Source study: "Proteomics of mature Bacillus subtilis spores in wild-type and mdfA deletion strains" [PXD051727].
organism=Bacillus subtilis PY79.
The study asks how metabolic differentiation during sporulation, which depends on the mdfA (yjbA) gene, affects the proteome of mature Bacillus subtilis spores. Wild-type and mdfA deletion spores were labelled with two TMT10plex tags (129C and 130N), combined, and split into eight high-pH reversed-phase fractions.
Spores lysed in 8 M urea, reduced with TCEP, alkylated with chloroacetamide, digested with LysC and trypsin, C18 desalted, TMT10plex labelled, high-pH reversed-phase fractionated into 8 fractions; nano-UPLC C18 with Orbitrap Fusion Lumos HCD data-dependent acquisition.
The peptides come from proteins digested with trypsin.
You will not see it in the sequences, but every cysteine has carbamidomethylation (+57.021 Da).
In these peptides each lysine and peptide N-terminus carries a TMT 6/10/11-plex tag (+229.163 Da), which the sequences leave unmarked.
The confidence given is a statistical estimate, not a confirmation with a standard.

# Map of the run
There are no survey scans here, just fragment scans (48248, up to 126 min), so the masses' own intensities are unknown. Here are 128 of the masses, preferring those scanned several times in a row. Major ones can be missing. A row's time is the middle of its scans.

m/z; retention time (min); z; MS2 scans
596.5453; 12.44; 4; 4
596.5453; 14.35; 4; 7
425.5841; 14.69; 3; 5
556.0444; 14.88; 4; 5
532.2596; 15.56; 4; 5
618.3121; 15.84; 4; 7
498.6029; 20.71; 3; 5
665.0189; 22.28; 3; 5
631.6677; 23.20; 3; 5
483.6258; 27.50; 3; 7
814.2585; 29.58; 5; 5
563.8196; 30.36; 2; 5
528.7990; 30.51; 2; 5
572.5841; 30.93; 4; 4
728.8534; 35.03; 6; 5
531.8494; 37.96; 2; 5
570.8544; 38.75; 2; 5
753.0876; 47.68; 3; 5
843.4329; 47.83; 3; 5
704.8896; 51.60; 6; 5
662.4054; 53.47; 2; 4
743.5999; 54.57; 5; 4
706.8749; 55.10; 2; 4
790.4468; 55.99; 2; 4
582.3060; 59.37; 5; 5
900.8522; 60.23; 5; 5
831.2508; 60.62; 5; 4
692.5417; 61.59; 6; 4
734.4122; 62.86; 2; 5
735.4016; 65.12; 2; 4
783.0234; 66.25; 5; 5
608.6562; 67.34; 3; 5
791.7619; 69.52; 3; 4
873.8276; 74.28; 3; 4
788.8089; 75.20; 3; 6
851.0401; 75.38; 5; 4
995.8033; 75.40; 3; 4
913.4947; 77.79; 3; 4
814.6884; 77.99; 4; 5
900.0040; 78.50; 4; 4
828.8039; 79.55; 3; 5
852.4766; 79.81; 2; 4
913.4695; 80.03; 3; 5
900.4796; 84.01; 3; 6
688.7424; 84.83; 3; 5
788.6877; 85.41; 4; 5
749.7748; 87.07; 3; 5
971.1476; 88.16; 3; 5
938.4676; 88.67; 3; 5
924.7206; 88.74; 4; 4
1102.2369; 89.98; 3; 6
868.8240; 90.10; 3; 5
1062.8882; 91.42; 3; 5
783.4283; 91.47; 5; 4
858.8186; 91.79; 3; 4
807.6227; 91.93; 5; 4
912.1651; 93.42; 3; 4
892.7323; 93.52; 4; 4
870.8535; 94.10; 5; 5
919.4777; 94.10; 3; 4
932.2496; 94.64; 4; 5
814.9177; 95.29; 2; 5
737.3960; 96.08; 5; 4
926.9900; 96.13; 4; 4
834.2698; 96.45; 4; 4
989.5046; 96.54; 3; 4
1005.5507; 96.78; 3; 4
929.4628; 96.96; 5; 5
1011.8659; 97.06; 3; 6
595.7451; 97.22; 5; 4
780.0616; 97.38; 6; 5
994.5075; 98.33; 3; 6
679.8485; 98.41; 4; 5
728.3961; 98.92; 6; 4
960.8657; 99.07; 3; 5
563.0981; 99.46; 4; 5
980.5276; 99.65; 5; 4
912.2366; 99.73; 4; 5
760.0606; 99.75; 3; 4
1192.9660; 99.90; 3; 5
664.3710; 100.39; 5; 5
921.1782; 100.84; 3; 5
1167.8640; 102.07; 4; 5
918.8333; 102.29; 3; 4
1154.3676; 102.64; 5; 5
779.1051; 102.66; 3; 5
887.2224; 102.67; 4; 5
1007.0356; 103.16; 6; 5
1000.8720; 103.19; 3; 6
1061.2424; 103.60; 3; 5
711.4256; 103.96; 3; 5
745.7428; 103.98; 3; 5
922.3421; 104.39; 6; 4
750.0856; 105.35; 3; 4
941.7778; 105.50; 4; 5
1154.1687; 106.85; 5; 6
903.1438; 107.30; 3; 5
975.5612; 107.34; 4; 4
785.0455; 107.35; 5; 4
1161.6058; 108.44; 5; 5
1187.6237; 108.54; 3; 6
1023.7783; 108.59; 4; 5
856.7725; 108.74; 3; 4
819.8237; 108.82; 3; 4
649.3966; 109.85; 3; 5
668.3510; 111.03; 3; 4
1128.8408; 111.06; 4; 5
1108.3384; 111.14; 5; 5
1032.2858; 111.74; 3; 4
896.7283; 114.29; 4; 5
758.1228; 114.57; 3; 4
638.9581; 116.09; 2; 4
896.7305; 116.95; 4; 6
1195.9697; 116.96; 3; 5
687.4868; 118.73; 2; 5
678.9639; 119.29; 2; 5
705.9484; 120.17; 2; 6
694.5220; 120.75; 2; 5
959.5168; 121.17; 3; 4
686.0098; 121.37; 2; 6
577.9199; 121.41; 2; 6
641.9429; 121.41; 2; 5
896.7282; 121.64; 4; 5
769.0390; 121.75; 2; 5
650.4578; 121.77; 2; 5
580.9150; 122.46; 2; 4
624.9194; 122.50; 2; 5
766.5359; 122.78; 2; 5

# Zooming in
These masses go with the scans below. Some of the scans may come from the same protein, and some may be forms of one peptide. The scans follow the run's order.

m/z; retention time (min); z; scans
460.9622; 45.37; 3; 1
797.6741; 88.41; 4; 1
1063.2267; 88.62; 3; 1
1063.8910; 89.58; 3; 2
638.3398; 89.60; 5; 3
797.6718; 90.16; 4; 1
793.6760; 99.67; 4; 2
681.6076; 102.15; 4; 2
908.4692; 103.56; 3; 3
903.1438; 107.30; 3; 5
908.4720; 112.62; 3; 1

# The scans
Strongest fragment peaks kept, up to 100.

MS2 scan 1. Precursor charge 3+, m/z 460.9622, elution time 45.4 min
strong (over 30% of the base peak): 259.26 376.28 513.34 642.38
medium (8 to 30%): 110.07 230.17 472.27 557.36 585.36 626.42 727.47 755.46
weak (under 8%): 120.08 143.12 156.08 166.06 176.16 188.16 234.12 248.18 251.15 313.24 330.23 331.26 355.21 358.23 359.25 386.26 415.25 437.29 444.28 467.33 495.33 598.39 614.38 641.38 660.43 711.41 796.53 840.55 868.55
Peaks accounted for: y1 +K (376.28), y2 +H (513.34), y3 +I (626.42), y5 +GI (796.53), b1 +Q (358.23), b2 +G (415.25), b3 +G (472.27), b4 +L (585.36), b5 +G (642.38), b6 +I (755.46), b7 +I (868.55), y1-NH3 (359.25), y2-H2O (495.33), a1 (330.23), a3 (444.28), a4 (557.36), a5 (614.38), a6 (727.47), a7 (840.55), internal IH (251.15), imm(H) (110.07), whole tag (230.17)
Candidate: QGGLGIIHK (99%)
Protein: Inosine-5'-monophosphate dehydrogenase (guaB, P21879)

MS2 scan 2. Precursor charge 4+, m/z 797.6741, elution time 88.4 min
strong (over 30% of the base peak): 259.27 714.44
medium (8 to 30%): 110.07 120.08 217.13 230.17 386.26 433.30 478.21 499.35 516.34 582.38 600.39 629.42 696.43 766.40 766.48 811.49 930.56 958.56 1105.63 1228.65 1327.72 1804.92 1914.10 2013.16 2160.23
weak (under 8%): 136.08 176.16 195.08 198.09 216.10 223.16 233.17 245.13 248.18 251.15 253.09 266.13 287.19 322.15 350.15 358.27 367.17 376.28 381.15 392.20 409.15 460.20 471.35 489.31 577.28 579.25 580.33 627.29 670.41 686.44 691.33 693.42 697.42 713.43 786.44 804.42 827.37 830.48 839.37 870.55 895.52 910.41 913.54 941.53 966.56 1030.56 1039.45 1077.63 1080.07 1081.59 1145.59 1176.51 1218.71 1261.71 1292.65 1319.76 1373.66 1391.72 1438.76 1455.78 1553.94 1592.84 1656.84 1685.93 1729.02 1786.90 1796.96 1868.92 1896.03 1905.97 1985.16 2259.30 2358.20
Peaks accounted for: y1 +K (376.28), y2 +G (433.30), y3 +M[+15.9949] (580.33), y4 +L (693.42), y5 +H (830.48), y7 +AE (1030.56), y8 +D (1145.59), y9 +F (1292.65), y10 +V (1391.72), y12 +HQ (1656.84), y14 +PD (1868.92), b1 +G (287.19), b2 +V (386.26), b3 +I (499.35), b4 +T (600.39), b5 +N (714.44), b6 +P (811.49), b7 +F (958.56), b8 +F (1105.63), b9 +L (1218.71), b10 +T (1319.76), b14 (1796.96), b15 +V (1896.03), b19 (2358.20), y3-CH4SO (516.34), y4-CH4SO (629.42), y5-CH4SO (766.48), y6-CH4SO (895.52), y7-CH4SO (966.56), y8-CH4SO (1081.59), y9-CH4SO (1228.65), y10-CH4SO (1327.72), y11-CH4SO (1455.78), y12-CH4SO (1592.84), y14-CH4SO (1804.92), y15-CH4SO (1905.97), b4-H2O (582.38), b5-H2O (696.43), b7-NH3 (941.53), a2 (358.27), a3 (471.35), a5 (686.44), a7 (930.56), a8 (1077.63), internal TN-H2O (198.09), internal TN (216.10), internal PF-CO (217.13), internal HL-CO (223.16), internal PF (245.13), internal HL (251.15), internal DH (253.09), internal HQ (266.13), internal PDH (350.15), internal DHQ (381.15), internal PFF (392.20), internal PDHQ (478.21), internal PDHQV (577.28), imm(H) (110.07), imm(F) (120.08), whole tag (230.17)
Candidate: GVITNPFFLTPDHQVFDAEHLM[+15.9949]GK (99%)
Protein: Inosine-5'-monophosphate dehydrogenase (guaB, P21879)

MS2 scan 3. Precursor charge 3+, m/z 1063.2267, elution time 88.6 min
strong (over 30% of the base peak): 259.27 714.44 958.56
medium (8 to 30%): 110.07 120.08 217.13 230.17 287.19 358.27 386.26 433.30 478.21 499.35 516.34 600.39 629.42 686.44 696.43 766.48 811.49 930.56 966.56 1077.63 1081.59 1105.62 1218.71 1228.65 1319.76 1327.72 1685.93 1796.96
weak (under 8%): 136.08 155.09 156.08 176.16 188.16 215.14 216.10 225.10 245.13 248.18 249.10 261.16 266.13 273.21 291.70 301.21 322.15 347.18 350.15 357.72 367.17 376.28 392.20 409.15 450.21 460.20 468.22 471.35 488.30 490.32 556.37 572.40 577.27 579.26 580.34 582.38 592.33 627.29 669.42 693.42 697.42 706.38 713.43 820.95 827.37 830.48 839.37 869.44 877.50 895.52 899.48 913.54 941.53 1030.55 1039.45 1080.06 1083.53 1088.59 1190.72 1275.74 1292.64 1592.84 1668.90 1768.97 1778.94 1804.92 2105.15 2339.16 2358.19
Same neutral mass as scan 2, at another charge and at about the same time. Shared peaks include that scan's b14, b19, y1, y2, y3, y4, y5 and y7.
Peaks accounted for: y1 +K (376.28), y2 +G (433.30), y3 +M[+15.9949] (580.34), y4 +L (693.42), y5 +H (830.48), y7 +AE (1030.55), b1 +G (287.19), b2 +V (386.26), b3 +I (499.35), b4 +T (600.39), b5 +N (714.44), b6 +P (811.49), b7 +F (958.56), b8 +F (1105.62), b9 +L (1218.71), b10 +T (1319.76), b13 +PDH (1668.90), b14 +Q (1796.96), b19 (2358.19), y3-CH4SO (516.34), y4-CH4SO (629.42), y5-CH4SO (766.48), y6-CH4SO (895.52), y7-CH4SO (966.56), y8-CH4SO (1081.59), y9-CH4SO (1228.65), y10-CH4SO (1327.72), y12-CH4SO (1592.84), y14-CH4SO (1804.92), b4-H2O (582.38), b5-H2O (696.43), b7-NH3 (941.53), b8-NH3 (1088.59), b14-H2O (1778.94), a2 (358.27), a3 (471.35), a4 (572.40), a5 (686.44), a7 (930.56), a8 (1077.63), a9 (1190.72), a14 (1768.97), internal IT (215.14), internal TN (216.10), internal PF-CO (217.13), internal PF (245.13), internal FL (261.16), internal HQ (266.13), internal PDH (350.15), internal PFF (392.20), internal PDHQ (478.21), internal PDHQV (577.27), imm(H) (110.07), imm(F) (120.08), whole tag (230.17)
Candidate: GVITNPFFLTPDHQVFDAEHLM[+15.9949]GK (99%)
Protein: Inosine-5'-monophosphate dehydrogenase (guaB, P21879)

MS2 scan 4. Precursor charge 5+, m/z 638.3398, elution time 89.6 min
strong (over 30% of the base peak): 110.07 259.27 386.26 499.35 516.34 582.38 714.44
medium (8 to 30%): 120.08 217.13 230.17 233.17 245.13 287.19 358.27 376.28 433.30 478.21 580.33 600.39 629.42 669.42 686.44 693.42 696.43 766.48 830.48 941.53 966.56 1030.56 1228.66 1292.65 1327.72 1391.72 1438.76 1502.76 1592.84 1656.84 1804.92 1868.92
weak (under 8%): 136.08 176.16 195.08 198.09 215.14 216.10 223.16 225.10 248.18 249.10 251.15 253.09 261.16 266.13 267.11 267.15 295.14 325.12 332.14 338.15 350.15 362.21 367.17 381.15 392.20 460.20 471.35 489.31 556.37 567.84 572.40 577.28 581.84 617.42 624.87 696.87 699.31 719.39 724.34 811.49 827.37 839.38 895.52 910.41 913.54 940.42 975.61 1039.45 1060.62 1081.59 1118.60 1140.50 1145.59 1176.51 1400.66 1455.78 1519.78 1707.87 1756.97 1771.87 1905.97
Same neutral mass as scan 3, at another charge. The peaks in common include scan 3's b5, b6, y1, y2, y3, y4, y5 and y7.
Peaks accounted for: y1 +K (376.28), y2 +G (433.30), y3 +M[+15.9949] (580.33), y4 +L (693.42), y5 +H (830.48), y7 +AE (1030.56), y8 +D (1145.59), y9 +F (1292.65), y10 +V (1391.72), y11 +Q (1519.78), y12 +H (1656.84), y13 +D (1771.87), y14 +P (1868.92), b1 +G (287.19), b2 +V (386.26), b3 +I (499.35), b4 +T (600.39), b5 +N (714.44), b6 +P (811.49), y3-CH4SO (516.34), y4-CH4SO (629.42), y5-CH4SO (766.48), y6-CH4SO (895.52), y7-CH4SO (966.56), y8-CH4SO (1081.59), y9-CH4SO (1228.66), y10-CH4SO (1327.72), y11-CH4SO (1455.78), y11-NH3 (1502.76), y12-CH4SO (1592.84), y13-CH4SO (1707.87), y14-CH4SO (1804.92), y15-CH4SO (1905.97), b4-H2O (582.38), b5-H2O (696.43), b7-NH3 (941.53), a2 (358.27), a3 (471.35), a4 (572.40), a5 (686.44), internal TN-H2O (198.09), internal IT (215.14), internal TN (216.10), internal PF-CO (217.13), internal HL-CO (223.16), internal DH-CO (225.10), internal FL-CO (233.17), internal PF (245.13), internal EH-H2O (249.10), internal HL (251.15), internal DH (253.09), internal FL (261.16), internal HQ (266.13), internal EH (267.11), internal FF-CO (267.15), internal FF (295.14), internal AEH (338.15), internal PDH (350.15), internal FLT (362.21), internal DHQ (381.15), internal PFF (392.20), internal PDHQ (478.21), internal PDHQV (577.28), internal PDHQVF (724.34), imm(H) (110.07), imm(F) (120.08), whole tag (230.17)
Candidate: GVITNPFFLTPDHQVFDAEHLM[+15.9949]GK (99%)
Protein: Inosine-5'-monophosphate dehydrogenase (guaB, P21879)

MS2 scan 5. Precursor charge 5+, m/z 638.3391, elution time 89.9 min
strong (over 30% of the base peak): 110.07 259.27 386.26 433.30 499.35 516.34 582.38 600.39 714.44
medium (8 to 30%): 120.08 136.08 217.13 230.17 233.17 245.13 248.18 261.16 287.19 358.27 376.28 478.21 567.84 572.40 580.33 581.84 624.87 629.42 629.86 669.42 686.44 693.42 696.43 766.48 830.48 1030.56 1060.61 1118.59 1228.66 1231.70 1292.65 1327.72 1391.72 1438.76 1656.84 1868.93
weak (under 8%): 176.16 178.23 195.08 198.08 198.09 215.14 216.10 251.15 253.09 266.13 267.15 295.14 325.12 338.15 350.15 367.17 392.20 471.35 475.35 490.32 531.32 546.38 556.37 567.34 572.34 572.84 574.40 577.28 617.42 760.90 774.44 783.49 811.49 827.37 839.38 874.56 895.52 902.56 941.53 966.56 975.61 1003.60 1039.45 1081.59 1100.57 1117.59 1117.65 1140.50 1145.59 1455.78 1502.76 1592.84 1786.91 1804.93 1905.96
The same neutral mass as scan 3, in a different charge state. The peaks in common include that scan's b5, b6, y1, y2, y3, y4, y5 and y7.
Peaks accounted for: y1 +K (376.28), y2 +G (433.30), y3 +M[+15.9949] (580.33), y4 +L (693.42), y5 +H (830.48), y7 +AE (1030.56), y8 +D (1145.59), y9 +F (1292.65), y10 +V (1391.72), y12 +HQ (1656.84), y14 +PD (1868.93), b1 +G (287.19), b2 +V (386.26), b3 +I (499.35), b4 +T (600.39), b5 +N (714.44), b6 +P (811.49), y3-CH4SO (516.34), y4-CH4SO (629.42), y5-CH4SO (766.48), y6-CH4SO (895.52), y7-CH4SO (966.56), y8-CH4SO (1081.59), y9-CH4SO (1228.66), y10-CH4SO (1327.72), y11-CH4SO (1455.78), y11-NH3 (1502.76), y12-CH4SO (1592.84), y14-CH4SO (1804.93), y15-CH4SO (1905.96), b4-H2O (582.38), b5-H2O (696.43), b7-NH3 (941.53), a2 (358.27), a3 (471.35), a4 (572.40), a5 (686.44), a6 (783.49), internal TN-H2O (198.09), internal IT (215.14), internal TN (216.10), internal PF-CO (217.13), internal FL-CO (233.17), internal PF (245.13), internal HL (251.15), internal DH (253.09), internal FL (261.16), internal HQ (266.13), internal FF-CO (267.15), internal FF (295.14), internal AEH (338.15), internal PDH (350.15), internal PFF (392.20), internal PDHQ (478.21), internal PDHQV (577.28), imm(H) (110.07), imm(F) (120.08), whole tag (230.17)
Candidate: GVITNPFFLTPDHQVFDAEHLM[+15.9949]GK (99%)
Protein: Inosine-5'-monophosphate dehydrogenase (guaB, P21879)

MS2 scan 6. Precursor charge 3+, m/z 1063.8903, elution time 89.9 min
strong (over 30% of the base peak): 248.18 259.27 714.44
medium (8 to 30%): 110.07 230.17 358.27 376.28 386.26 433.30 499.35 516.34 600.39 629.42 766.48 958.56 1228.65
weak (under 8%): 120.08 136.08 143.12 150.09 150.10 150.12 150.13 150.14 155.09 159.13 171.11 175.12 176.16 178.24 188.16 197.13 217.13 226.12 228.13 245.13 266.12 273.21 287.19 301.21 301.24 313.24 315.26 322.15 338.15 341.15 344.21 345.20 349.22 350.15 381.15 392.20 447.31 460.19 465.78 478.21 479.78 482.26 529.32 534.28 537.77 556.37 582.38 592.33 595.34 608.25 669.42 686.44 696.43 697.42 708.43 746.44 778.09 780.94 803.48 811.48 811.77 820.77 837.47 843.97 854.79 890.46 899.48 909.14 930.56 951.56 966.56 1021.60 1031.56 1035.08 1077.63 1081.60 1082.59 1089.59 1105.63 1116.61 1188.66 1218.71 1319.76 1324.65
Peaks accounted for: y1 +K (376.28), y2 +G (433.30), b1 +G (287.19), b2 +V (386.26), b3 +I (499.35), b4 +T (600.39), b5 +N (714.44), b7 +PF (958.56), b8 +F (1105.63), b9 +L (1218.71), b10 +T (1319.76), b14++ (899.48), y3-CH4SO (516.34), y4-CH4SO (629.42), y5-CH4SO (766.48), y7-CH4SO (966.56), y9-CH4SO (1228.65), b4-H2O (582.38), b5-H2O (696.43), b14-H2O++ (890.46), a2 (358.27), a5 (686.44), a7 (930.56), a8 (1077.63), internal AEH (338.15), internal PDH (350.15), internal PFF (392.20), imm(H) (110.07), imm(F) (120.08), whole tag (230.17)
Candidate: GVITNPFFLTPDHQ[+0.9840]VFDAEHLM[+15.9949]GK isolated at M+1 (65%); alternatively GVITNPFFLTPDHQVFDAEHLM[+15.9949]GK isolated at M+2 (25%)
The extra dalton could be deamidation or an isotope peak.
Protein: Inosine-5'-monophosphate dehydrogenase (guaB, P21879)

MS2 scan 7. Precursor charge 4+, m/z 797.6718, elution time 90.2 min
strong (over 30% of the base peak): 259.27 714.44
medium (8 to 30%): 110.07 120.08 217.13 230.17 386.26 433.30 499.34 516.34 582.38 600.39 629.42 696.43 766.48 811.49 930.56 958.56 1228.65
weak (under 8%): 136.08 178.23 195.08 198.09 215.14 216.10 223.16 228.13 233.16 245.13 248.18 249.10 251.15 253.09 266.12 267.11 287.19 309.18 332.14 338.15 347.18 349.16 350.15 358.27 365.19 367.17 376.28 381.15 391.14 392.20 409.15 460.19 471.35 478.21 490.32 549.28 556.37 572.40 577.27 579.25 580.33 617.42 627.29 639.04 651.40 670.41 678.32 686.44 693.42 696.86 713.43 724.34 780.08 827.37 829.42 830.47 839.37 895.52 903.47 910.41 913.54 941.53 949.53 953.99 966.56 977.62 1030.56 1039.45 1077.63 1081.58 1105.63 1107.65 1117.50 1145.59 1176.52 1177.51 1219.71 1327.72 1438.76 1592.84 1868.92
The same neutral mass as scan 3, in a different charge state, but 2 min later. Shared peaks include that scan's b7, b8, y1, y2, y3, y4, y5 and y7.
Peaks accounted for: y1 +K (376.28), y2 +G (433.30), y3 +M[+15.9949] (580.33), y4 +L (693.42), y5 +H (830.47), y7 +AE (1030.56), y8 +D (1145.59), y14 (1868.92), b1 +G (287.19), b2 +V (386.26), b3 +I (499.34), b4 +T (600.39), b5 +N (714.44), b6 +P (811.49), b7 +F (958.56), b8 +F (1105.63), y3-CH4SO (516.34), y4-CH4SO (629.42), y5-CH4SO (766.48), y6-CH4SO (895.52), y7-CH4SO (966.56), y8-CH4SO (1081.58), y9-CH4SO (1228.65), y10-CH4SO (1327.72), y12-CH4SO (1592.84), b4-H2O (582.38), b5-H2O (696.43), b7-NH3 (941.53), a2 (358.27), a3 (471.35), a4 (572.40), a5 (686.44), a7 (930.56), a8 (1077.63), internal TN-H2O (198.09), internal IT (215.14), internal TN (216.10), internal PF-CO (217.13), internal HL-CO (223.16), internal QV (228.13), internal PF (245.13), internal EH-H2O (249.10), internal HL (251.15), internal DH (253.09), internal HQ (266.12), internal EH (267.11), internal AEH (338.15), internal PDH (350.15), internal HQV (365.19), internal DHQ (381.15), internal PFF (392.20), internal PDHQ (478.21), internal PDHQV (577.27), internal PDHQVF (724.34), imm(H) (110.07), imm(F) (120.08), whole tag (230.17)
Candidate: GVITNPFFLTPDHQVFDAEHLM[+15.9949]GK (99%)
Protein: Inosine-5'-monophosphate dehydrogenase (guaB, P21879)

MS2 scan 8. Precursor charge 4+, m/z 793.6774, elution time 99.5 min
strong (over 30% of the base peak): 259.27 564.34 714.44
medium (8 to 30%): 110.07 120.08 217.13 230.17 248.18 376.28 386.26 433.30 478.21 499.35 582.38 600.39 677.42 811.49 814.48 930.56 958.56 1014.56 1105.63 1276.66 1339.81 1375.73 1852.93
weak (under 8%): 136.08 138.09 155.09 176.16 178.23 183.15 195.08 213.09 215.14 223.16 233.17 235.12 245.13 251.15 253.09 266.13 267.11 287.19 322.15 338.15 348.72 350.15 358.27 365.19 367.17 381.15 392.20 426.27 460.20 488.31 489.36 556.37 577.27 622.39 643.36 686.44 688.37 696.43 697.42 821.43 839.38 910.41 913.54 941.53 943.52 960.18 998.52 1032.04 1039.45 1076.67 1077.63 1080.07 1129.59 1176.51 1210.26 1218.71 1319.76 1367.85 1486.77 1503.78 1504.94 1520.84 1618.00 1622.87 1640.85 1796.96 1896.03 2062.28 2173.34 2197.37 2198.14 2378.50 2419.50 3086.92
Relative to scan 7, the neutral mass is about 15.98 Da lighter. Recurring here: that scan's b3, b4, b5, b6, b7, b8, y1 and y2. Moved by the same mass: that scan's y4 to 677.42, y5 to 814.48, y7 to 1014.56, y8 to 1129.59, y14 to 1852.93.
Peaks accounted for: y1 +K (376.28), y2 +G (433.30), y3 +M (564.34), y4 +L (677.42), y5 +H (814.48), y6 +E (943.52), y7 +A (1014.56), y8 +D (1129.59), y9 +F (1276.66), y10 +V (1375.73), y10++ (688.37), y11 +Q (1503.78), y12 +H (1640.85), y14 +PD (1852.93), b1 +G (287.19), b2 +V (386.26), b3 +I (499.35), b4 +T (600.39), b5 +N (714.44), b6 +P (811.49), b7 +F (958.56), b8 +F (1105.63), b9 +L (1218.71), b10 +T (1319.76), b14 (1796.96), b15 +V (1896.03), y11-NH3 (1486.77), b4-H2O (582.38), b5-H2O (696.43), b7-NH3 (941.53), a2 (358.27), a5 (686.44), a7 (930.56), a8 (1077.63), internal PD (213.09), internal IT (215.14), internal PF-CO (217.13), internal HL-CO (223.16), internal PF (245.13), internal HL (251.15), internal DH (253.09), internal HQ (266.13), internal EH (267.11), internal AEH (338.15), internal PDH (350.15), internal HQV (365.19), internal DHQ (381.15), internal PFF (392.20), internal PDHQ (478.21), internal PDHQV (577.27), imm(H) (110.07), imm(F) (120.08), whole tag (230.17)
Candidate: GVITNPFFLTPDHQVFDAEHLMGK (90%)
Protein: Inosine-5'-monophosphate dehydrogenase (guaB, P21879)

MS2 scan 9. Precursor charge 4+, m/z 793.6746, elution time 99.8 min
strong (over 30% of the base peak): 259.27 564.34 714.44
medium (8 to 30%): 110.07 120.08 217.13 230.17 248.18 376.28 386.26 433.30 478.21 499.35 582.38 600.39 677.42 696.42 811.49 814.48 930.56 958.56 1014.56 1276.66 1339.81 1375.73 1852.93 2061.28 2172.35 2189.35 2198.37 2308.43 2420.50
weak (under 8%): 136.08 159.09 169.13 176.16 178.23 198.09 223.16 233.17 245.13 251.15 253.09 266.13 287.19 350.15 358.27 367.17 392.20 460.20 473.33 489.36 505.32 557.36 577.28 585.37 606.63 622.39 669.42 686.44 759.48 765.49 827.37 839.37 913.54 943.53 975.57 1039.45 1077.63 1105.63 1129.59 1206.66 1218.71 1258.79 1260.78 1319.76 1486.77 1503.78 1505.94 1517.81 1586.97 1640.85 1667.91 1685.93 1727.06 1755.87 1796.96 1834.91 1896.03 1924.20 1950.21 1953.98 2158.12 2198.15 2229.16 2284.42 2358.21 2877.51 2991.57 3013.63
Same precursor as scan 8 and at about the same time. Recurring here: scan 8's y6, y7, y8, y9, y10, y11, y12 and y14.
Peaks accounted for: y1 +K (376.28), y2 +G (433.30), y3 +M (564.34), y4 +L (677.42), y5 +H (814.48), y6 +E (943.53), y7 +A (1014.56), y8 +D (1129.59), y9 +F (1276.66), y10 +V (1375.73), y11 +Q (1503.78), y12 +H (1640.85), y13 +D (1755.87), y14 +P (1852.93), y15 +T (1953.98), b1 +G (287.19), b2 +V (386.26), b3 +I (499.35), b4 +T (600.39), b5 +N (714.44), b6 +P (811.49), b7 +F (958.56), b8 +F (1105.63), b9 +L (1218.71), b10 +T (1319.76), b14 (1796.96), b15 +V (1896.03), b17 +FD (2158.12), b18 +A (2229.16), b19 +E (2358.21), y11-NH3 (1486.77), y14-H2O (1834.91), b4-H2O (582.38), b5-H2O (696.42), a2 (358.27), a5 (686.44), a7 (930.56), a8 (1077.63), internal PF-CO (217.13), internal HL-CO (223.16), internal PF (245.13), internal HL (251.15), internal DH (253.09), internal HQ (266.13), internal PDH (350.15), internal PFF (392.20), internal PDHQ (478.21), internal PDHQV (577.28), imm(H) (110.07), imm(F) (120.08), whole tag (230.17)
Candidate: GVITNPFFLTPDHQVFDAEHLMGK (99%)
Protein: Inosine-5'-monophosphate dehydrogenase (guaB, P21879)

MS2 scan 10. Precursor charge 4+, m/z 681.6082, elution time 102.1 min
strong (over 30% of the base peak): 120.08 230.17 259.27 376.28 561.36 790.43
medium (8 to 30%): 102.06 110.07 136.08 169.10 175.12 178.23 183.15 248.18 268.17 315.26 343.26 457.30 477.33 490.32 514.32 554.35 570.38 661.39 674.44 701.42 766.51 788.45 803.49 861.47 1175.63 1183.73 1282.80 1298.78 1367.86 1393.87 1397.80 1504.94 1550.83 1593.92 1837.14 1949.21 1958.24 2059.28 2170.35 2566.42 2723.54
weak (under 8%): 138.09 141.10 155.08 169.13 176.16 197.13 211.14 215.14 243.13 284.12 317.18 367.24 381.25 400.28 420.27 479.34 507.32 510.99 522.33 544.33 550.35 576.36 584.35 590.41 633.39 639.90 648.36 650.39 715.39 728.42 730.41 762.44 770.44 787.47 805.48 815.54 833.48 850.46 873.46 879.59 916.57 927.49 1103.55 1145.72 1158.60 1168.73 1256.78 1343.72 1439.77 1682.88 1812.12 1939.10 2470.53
Peaks accounted for: y1 +R (175.12), y6 (648.36), b1 +L (343.26), b2 +N (457.30), b3 +I (570.38), b5 +PV (766.51), b6 +I (879.59), y6-CH4SO (584.35), a1 (315.26), imm(E) (102.06), whole tag (230.17)
Candidate: LNIPVISAGMDTVTESAM[+15.9949]AIAM[+15.9949]AR (60%); alternatively LNIPVISAGM[+15.9949]DTVTESAMAIAM[+15.9949]AR (25%)
The peaks do not settle the modification site.
Protein: Inosine-5'-monophosphate dehydrogenase (guaB, P21879)

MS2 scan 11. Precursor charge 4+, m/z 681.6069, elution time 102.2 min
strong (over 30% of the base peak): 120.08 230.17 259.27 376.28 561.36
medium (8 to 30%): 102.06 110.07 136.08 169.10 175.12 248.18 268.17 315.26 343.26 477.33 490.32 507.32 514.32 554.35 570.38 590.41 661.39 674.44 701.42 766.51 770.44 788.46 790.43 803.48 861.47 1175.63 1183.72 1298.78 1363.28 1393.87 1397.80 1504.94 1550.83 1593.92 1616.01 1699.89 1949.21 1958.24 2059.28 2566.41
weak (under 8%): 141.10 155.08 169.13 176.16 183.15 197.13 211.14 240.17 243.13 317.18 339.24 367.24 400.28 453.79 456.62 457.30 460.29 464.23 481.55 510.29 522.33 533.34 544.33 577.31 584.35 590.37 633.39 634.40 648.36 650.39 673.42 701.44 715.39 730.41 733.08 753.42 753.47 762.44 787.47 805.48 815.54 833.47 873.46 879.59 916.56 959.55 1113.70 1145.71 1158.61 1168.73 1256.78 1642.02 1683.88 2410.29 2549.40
Peaks accounted for: y1 +R (175.12), y4 +AM[+15.9949]A (464.23), y5 +I (577.31), y6 +A (648.36), b1 +L (343.26), b2 +N (457.30), b3 +I (570.38), b5 +PV (766.51), b6 +I (879.59), y6-CH4SO (584.35), a1 (315.26), imm(E) (102.06), whole tag (230.17)
Candidate: LNIPVISAGMDTVTESAM[+15.9949]AIAM[+15.9949]AR (70%); alternatively LNIPVISAGM[+15.9949]DTVTESAMAIAM[+15.9949]AR (20%)
The peaks do not settle the modification site.
Protein: Inosine-5'-monophosphate dehydrogenase (guaB, P21879)

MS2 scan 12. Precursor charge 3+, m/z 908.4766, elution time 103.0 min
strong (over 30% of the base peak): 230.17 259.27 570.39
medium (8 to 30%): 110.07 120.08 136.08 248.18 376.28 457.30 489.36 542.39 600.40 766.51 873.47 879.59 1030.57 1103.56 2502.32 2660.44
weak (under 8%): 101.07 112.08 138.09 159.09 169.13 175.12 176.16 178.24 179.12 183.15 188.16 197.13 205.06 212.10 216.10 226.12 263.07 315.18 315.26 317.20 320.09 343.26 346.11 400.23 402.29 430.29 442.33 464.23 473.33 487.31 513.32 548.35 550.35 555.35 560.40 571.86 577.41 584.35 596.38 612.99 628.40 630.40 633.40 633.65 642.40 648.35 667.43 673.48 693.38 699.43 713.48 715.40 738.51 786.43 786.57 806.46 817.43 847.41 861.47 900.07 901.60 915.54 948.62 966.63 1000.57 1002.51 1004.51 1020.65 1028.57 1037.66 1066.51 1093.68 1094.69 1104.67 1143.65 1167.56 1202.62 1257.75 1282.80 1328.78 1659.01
Peaks accounted for: y1 +R (175.12), y4 +AM[+15.9949]A (464.23), y6 +AI (648.35), y10 (1066.51), y11 +T (1167.56), b1 +L (343.26), b2 +N (457.30), b3 +I (570.39), b4 +P (667.43), b5 +V (766.51), b6 +I (879.59), b7 +S (966.63), b8 +A (1037.66), b9 +G (1094.69), y4-CH4SO (400.23), y5-CH4SO (513.32), y6-CH4SO (584.35), y7-CH4SO (715.40), y8-CH4SO (786.43), y9-CH4SO (873.47), y10-CH4SO (1002.51), y11-CH4SO (1103.56), y12-CH4SO (1202.62), b7-H2O (948.62), a1 (315.26), a3 (542.39), a5 (738.51), internal SAG (216.10), internal GM[+15.9949]D (320.09), whole tag (230.17)
Candidate: LNIPVISAGM[+15.9949]DTVTESAMAIAM[+15.9949]AR (90%)
Protein: Inosine-5'-monophosphate dehydrogenase (guaB, P21879)

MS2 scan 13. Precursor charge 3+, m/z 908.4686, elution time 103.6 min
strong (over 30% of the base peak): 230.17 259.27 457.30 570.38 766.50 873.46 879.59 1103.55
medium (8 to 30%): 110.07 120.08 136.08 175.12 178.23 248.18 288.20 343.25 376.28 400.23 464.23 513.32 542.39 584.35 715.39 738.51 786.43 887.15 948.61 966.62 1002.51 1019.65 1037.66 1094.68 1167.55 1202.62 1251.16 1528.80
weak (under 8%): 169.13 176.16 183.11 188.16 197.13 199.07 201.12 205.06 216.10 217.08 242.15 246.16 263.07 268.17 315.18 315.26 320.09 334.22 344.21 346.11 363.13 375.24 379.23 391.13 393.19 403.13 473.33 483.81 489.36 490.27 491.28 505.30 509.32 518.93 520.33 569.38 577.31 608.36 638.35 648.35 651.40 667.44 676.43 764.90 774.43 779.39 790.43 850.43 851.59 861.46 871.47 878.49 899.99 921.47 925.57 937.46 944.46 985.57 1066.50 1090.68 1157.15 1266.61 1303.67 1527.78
Same precursor as scan 12. Shared peaks include that scan's b7, b8, b9, y1, y4, y6, y10 and y11.
Peaks accounted for: y1 +R (175.12), y2 +A (246.16), y3 +M[+15.9949] (393.19), y4 +A (464.23), y5 +I (577.31), y6 +A (648.35), y7 +M (779.39), y8 +A (850.43), y9 +S (937.46), y10 +E (1066.50), y11 +T (1167.55), y12 +V (1266.61), b1 +L (343.25), b2 +N (457.30), b3 +I (570.38), b4 +P (667.44), b5 +V (766.50), b6 +I (879.59), b7 +S (966.62), b8 +A (1037.66), b9 +G (1094.68), y4-CH4SO (400.23), y5-CH4SO (513.32), y6-CH4SO (584.35), y7-CH4SO (715.39), y8-CH4SO (786.43), y9-CH4SO (873.46), y10-CH4SO (1002.51), y11-CH4SO (1103.55), y12-CH4SO (1202.62), y13-CH4SO (1303.67), b7-H2O (948.61), b8-H2O (1019.65), a1 (315.26), a3 (542.39), a5 (738.51), a6 (851.59), prec-CH4SO+++ (887.15), internal SAG (216.10), internal GM[+15.9949]D (320.09), internal SAGM[+15.9949] (363.13), internal AGM[+15.9949]D (391.13), whole tag (230.17)
Candidate: LNIPVISAGM[+15.9949]DTVTESAMAIAM[+15.9949]AR (99%)
Protein: Inosine-5'-monophosphate dehydrogenase (guaB, P21879)

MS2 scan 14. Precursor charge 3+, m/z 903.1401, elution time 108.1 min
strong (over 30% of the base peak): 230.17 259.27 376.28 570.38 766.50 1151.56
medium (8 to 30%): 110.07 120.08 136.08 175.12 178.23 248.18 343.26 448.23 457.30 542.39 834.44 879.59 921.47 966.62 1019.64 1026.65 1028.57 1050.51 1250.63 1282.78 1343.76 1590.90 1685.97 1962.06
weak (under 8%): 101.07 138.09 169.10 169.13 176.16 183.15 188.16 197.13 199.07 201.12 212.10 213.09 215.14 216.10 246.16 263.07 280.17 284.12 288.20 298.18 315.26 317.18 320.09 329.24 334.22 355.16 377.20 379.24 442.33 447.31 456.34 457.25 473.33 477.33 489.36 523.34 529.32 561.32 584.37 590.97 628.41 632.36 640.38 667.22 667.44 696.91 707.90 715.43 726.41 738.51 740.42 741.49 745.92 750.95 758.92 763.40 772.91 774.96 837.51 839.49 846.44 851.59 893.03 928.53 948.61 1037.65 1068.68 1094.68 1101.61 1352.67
Compared with scan 13, the neutral mass is about 15.99 Da lighter. The peaks in common include that scan's b4, b5, b6, b7, b8, b9, y1 and y2. Moved by the same mass: scan 13's y3 to 377.20, y4 to 448.23, y5 to 561.32, y6 to 632.36, y7 to 763.40.
Peaks accounted for: y1 +R (175.12), y2 +A (246.16), y3 +M (377.20), y4 +A (448.23), y5 +I (561.32), y6 +A (632.36), y7 +M (763.40), y8 +A (834.44), y9 +S (921.47), y10 +E (1050.51), y11 +T (1151.56), y12 +V (1250.63), b1 +L (343.26), b2 +N (457.30), b3 +I (570.38), b4 +P (667.44), b5 +V (766.50), b6 +I (879.59), b7 +S (966.62), b8 +A (1037.65), b9 +G (1094.68), b7-H2O (948.61), b8-H2O (1019.64), a1 (315.26), a3 (542.39), a5 (738.51), a6 (851.59), internal SAG (216.10), internal GM[+15.9949]D (320.09), whole tag (230.17)
Candidate: LNIPVISAGM[+15.9949]DTVTESAMAIAMAR (99%)
Protein: Inosine-5'-monophosphate dehydrogenase (guaB, P21879)

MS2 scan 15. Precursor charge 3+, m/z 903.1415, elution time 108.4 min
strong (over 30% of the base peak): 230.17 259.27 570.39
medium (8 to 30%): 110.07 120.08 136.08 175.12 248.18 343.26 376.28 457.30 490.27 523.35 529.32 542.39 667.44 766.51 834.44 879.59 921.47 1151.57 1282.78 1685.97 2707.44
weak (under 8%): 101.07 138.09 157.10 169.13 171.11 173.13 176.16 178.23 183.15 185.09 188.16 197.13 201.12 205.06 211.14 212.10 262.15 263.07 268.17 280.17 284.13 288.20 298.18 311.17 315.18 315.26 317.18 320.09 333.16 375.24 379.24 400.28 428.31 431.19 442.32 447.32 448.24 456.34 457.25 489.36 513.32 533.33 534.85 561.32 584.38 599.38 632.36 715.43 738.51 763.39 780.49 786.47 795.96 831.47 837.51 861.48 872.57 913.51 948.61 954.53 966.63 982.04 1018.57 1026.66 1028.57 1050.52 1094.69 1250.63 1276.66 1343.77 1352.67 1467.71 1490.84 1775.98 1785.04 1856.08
Same precursor as scan 14 and at about the same time. The peaks in common include that scan's y5, y6, y7, y8, y9, y10, y11 and y12.
Peaks accounted for: y1 +R (175.12), y4 +AMA (448.24), y5 +I (561.32), y6 +A (632.36), y7 +M (763.39), y8 +A (834.44), y9 +S (921.47), y10 +E (1050.52), y11 +T (1151.57), y12 +V (1250.63), b1 +L (343.26), b2 +N (457.30), b3 +I (570.39), b4 +P (667.44), b5 +V (766.51), b6 +I (879.59), b7 +S (966.63), b9 +AG (1094.69), b7-H2O (948.61), a1 (315.26), a3 (542.39), a5 (738.51), internal GM[+15.9949]D (320.09), whole tag (230.17)
Candidate: LNIPVISAGM[+15.9949]DTVTESAMAIAMAR (99%)
Protein: Inosine-5'-monophosphate dehydrogenase (guaB, P21879)

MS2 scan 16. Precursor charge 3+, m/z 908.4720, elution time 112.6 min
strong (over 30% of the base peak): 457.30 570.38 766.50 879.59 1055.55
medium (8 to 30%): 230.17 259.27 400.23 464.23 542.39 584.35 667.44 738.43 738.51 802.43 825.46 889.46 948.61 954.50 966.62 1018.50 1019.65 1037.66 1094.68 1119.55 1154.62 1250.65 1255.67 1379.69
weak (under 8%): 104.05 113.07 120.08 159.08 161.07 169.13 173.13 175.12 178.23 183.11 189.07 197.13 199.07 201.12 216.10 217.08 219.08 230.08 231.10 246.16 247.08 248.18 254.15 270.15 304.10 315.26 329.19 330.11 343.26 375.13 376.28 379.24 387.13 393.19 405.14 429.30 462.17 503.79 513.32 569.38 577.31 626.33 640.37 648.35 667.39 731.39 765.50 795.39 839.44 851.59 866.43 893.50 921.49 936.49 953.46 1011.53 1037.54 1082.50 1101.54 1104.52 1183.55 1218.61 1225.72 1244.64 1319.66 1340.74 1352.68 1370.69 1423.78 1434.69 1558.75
The same precursor as scan 13, but 9 min later. A modification may sit on another residue here, which would move the fragments between the two sites. The peaks in common include scan 13's b8, b9, y1, y2, y3, y4, y5 and y6.
Peaks accounted for: y1 +R (175.12), y2 +A (246.16), y3 +M[+15.9949] (393.19), y4 +A (464.23), y5 +I (577.31), y6 +A (648.35), y7 +M[+15.9949] (795.39), y8 +A (866.43), y9 +S (953.46), y10 +E (1082.50), y11 +T (1183.55), b1 +L (343.26), b2 +N (457.30), b3 +I (570.38), b4 +P (667.44), b5 +V (766.50), b6 +I (879.59), b7 +S (966.62), b8 +A (1037.66), b9 +G (1094.68), b10 +M (1225.72), b11 +D (1340.74), y3-CH4SO (329.19), y4-CH4SO (400.23), y5-CH4SO (513.32), y6-CH4SO (584.35), y7-CH4SO (731.39), y8-CH4SO (802.43), y9-CH4SO (889.46), y10-CH4SO (1018.50), y11-CH4SO (1119.55), y12-CH4SO (1218.61), y13-CH4SO (1319.66), y14-CH4SO (1434.69), b7-H2O (948.61), b8-H2O (1019.65), b12-H2O (1423.78), a1 (315.26), a2 (429.30), a3 (542.39), a5 (738.51), a6 (851.59), internal SA (159.08), internal GM-CO (161.07), internal PV-CO (169.13), internal IS-CO (173.13), internal IS-H2O (183.11), internal GM (189.07), internal PV (197.13), internal DT-H2O (199.07), internal IS (201.12), internal SAG (216.10), internal DT (217.08), internal AM[+15.9949] (219.08), internal TE (231.10), internal MD (247.08), internal GMD (304.10), internal AGMD (375.13), internal GMDT (405.14), imm(M) (104.05), whole tag (230.17)
Candidate: LNIPVISAGMDTVTESAM[+15.9949]AIAM[+15.9949]AR (99%)
Protein: Inosine-5'-monophosphate dehydrogenase (guaB, P21879)

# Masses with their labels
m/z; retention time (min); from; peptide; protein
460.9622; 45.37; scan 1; QGGLGIIHK; guaB
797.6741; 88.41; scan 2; GVITNPFFLTPDHQVFDAEHLM[+15.9949]GK; guaB
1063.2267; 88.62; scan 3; GVITNPFFLTPDHQVFDAEHLM[+15.9949]GK; guaB
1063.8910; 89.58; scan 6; GVITNPFFLTPDHQ[+0.9840]VFDAEHLM[+15.9949]GK isolated at M+1 (uncertain); guaB
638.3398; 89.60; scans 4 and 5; GVITNPFFLTPDHQVFDAEHLM[+15.9949]GK; guaB
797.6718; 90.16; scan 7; GVITNPFFLTPDHQVFDAEHLM[+15.9949]GK; guaB
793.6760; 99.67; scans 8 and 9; GVITNPFFLTPDHQVFDAEHLMGK; guaB
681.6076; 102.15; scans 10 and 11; LNIPVISAGMDTVTESAM[+15.9949]AIAM[+15.9949]AR (site uncertain); guaB
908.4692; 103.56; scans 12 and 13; LNIPVISAGM[+15.9949]DTVTESAMAIAM[+15.9949]AR; guaB
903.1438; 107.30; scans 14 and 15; LNIPVISAGM[+15.9949]DTVTESAMAIAMAR; guaB
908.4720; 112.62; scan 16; LNIPVISAGMDTVTESAM[+15.9949]AIAM[+15.9949]AR; guaB

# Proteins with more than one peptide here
- Scans 1, 2, 3, 4, 5, 6, 7, 8, 9, 10, 11, 12, 13, 14, 15 and 16: 3 peptides of Inosine-5'-monophosphate dehydrogenase (guaB, P21879). These scans cover residues 42-74 and 94-117 of its 488 residues.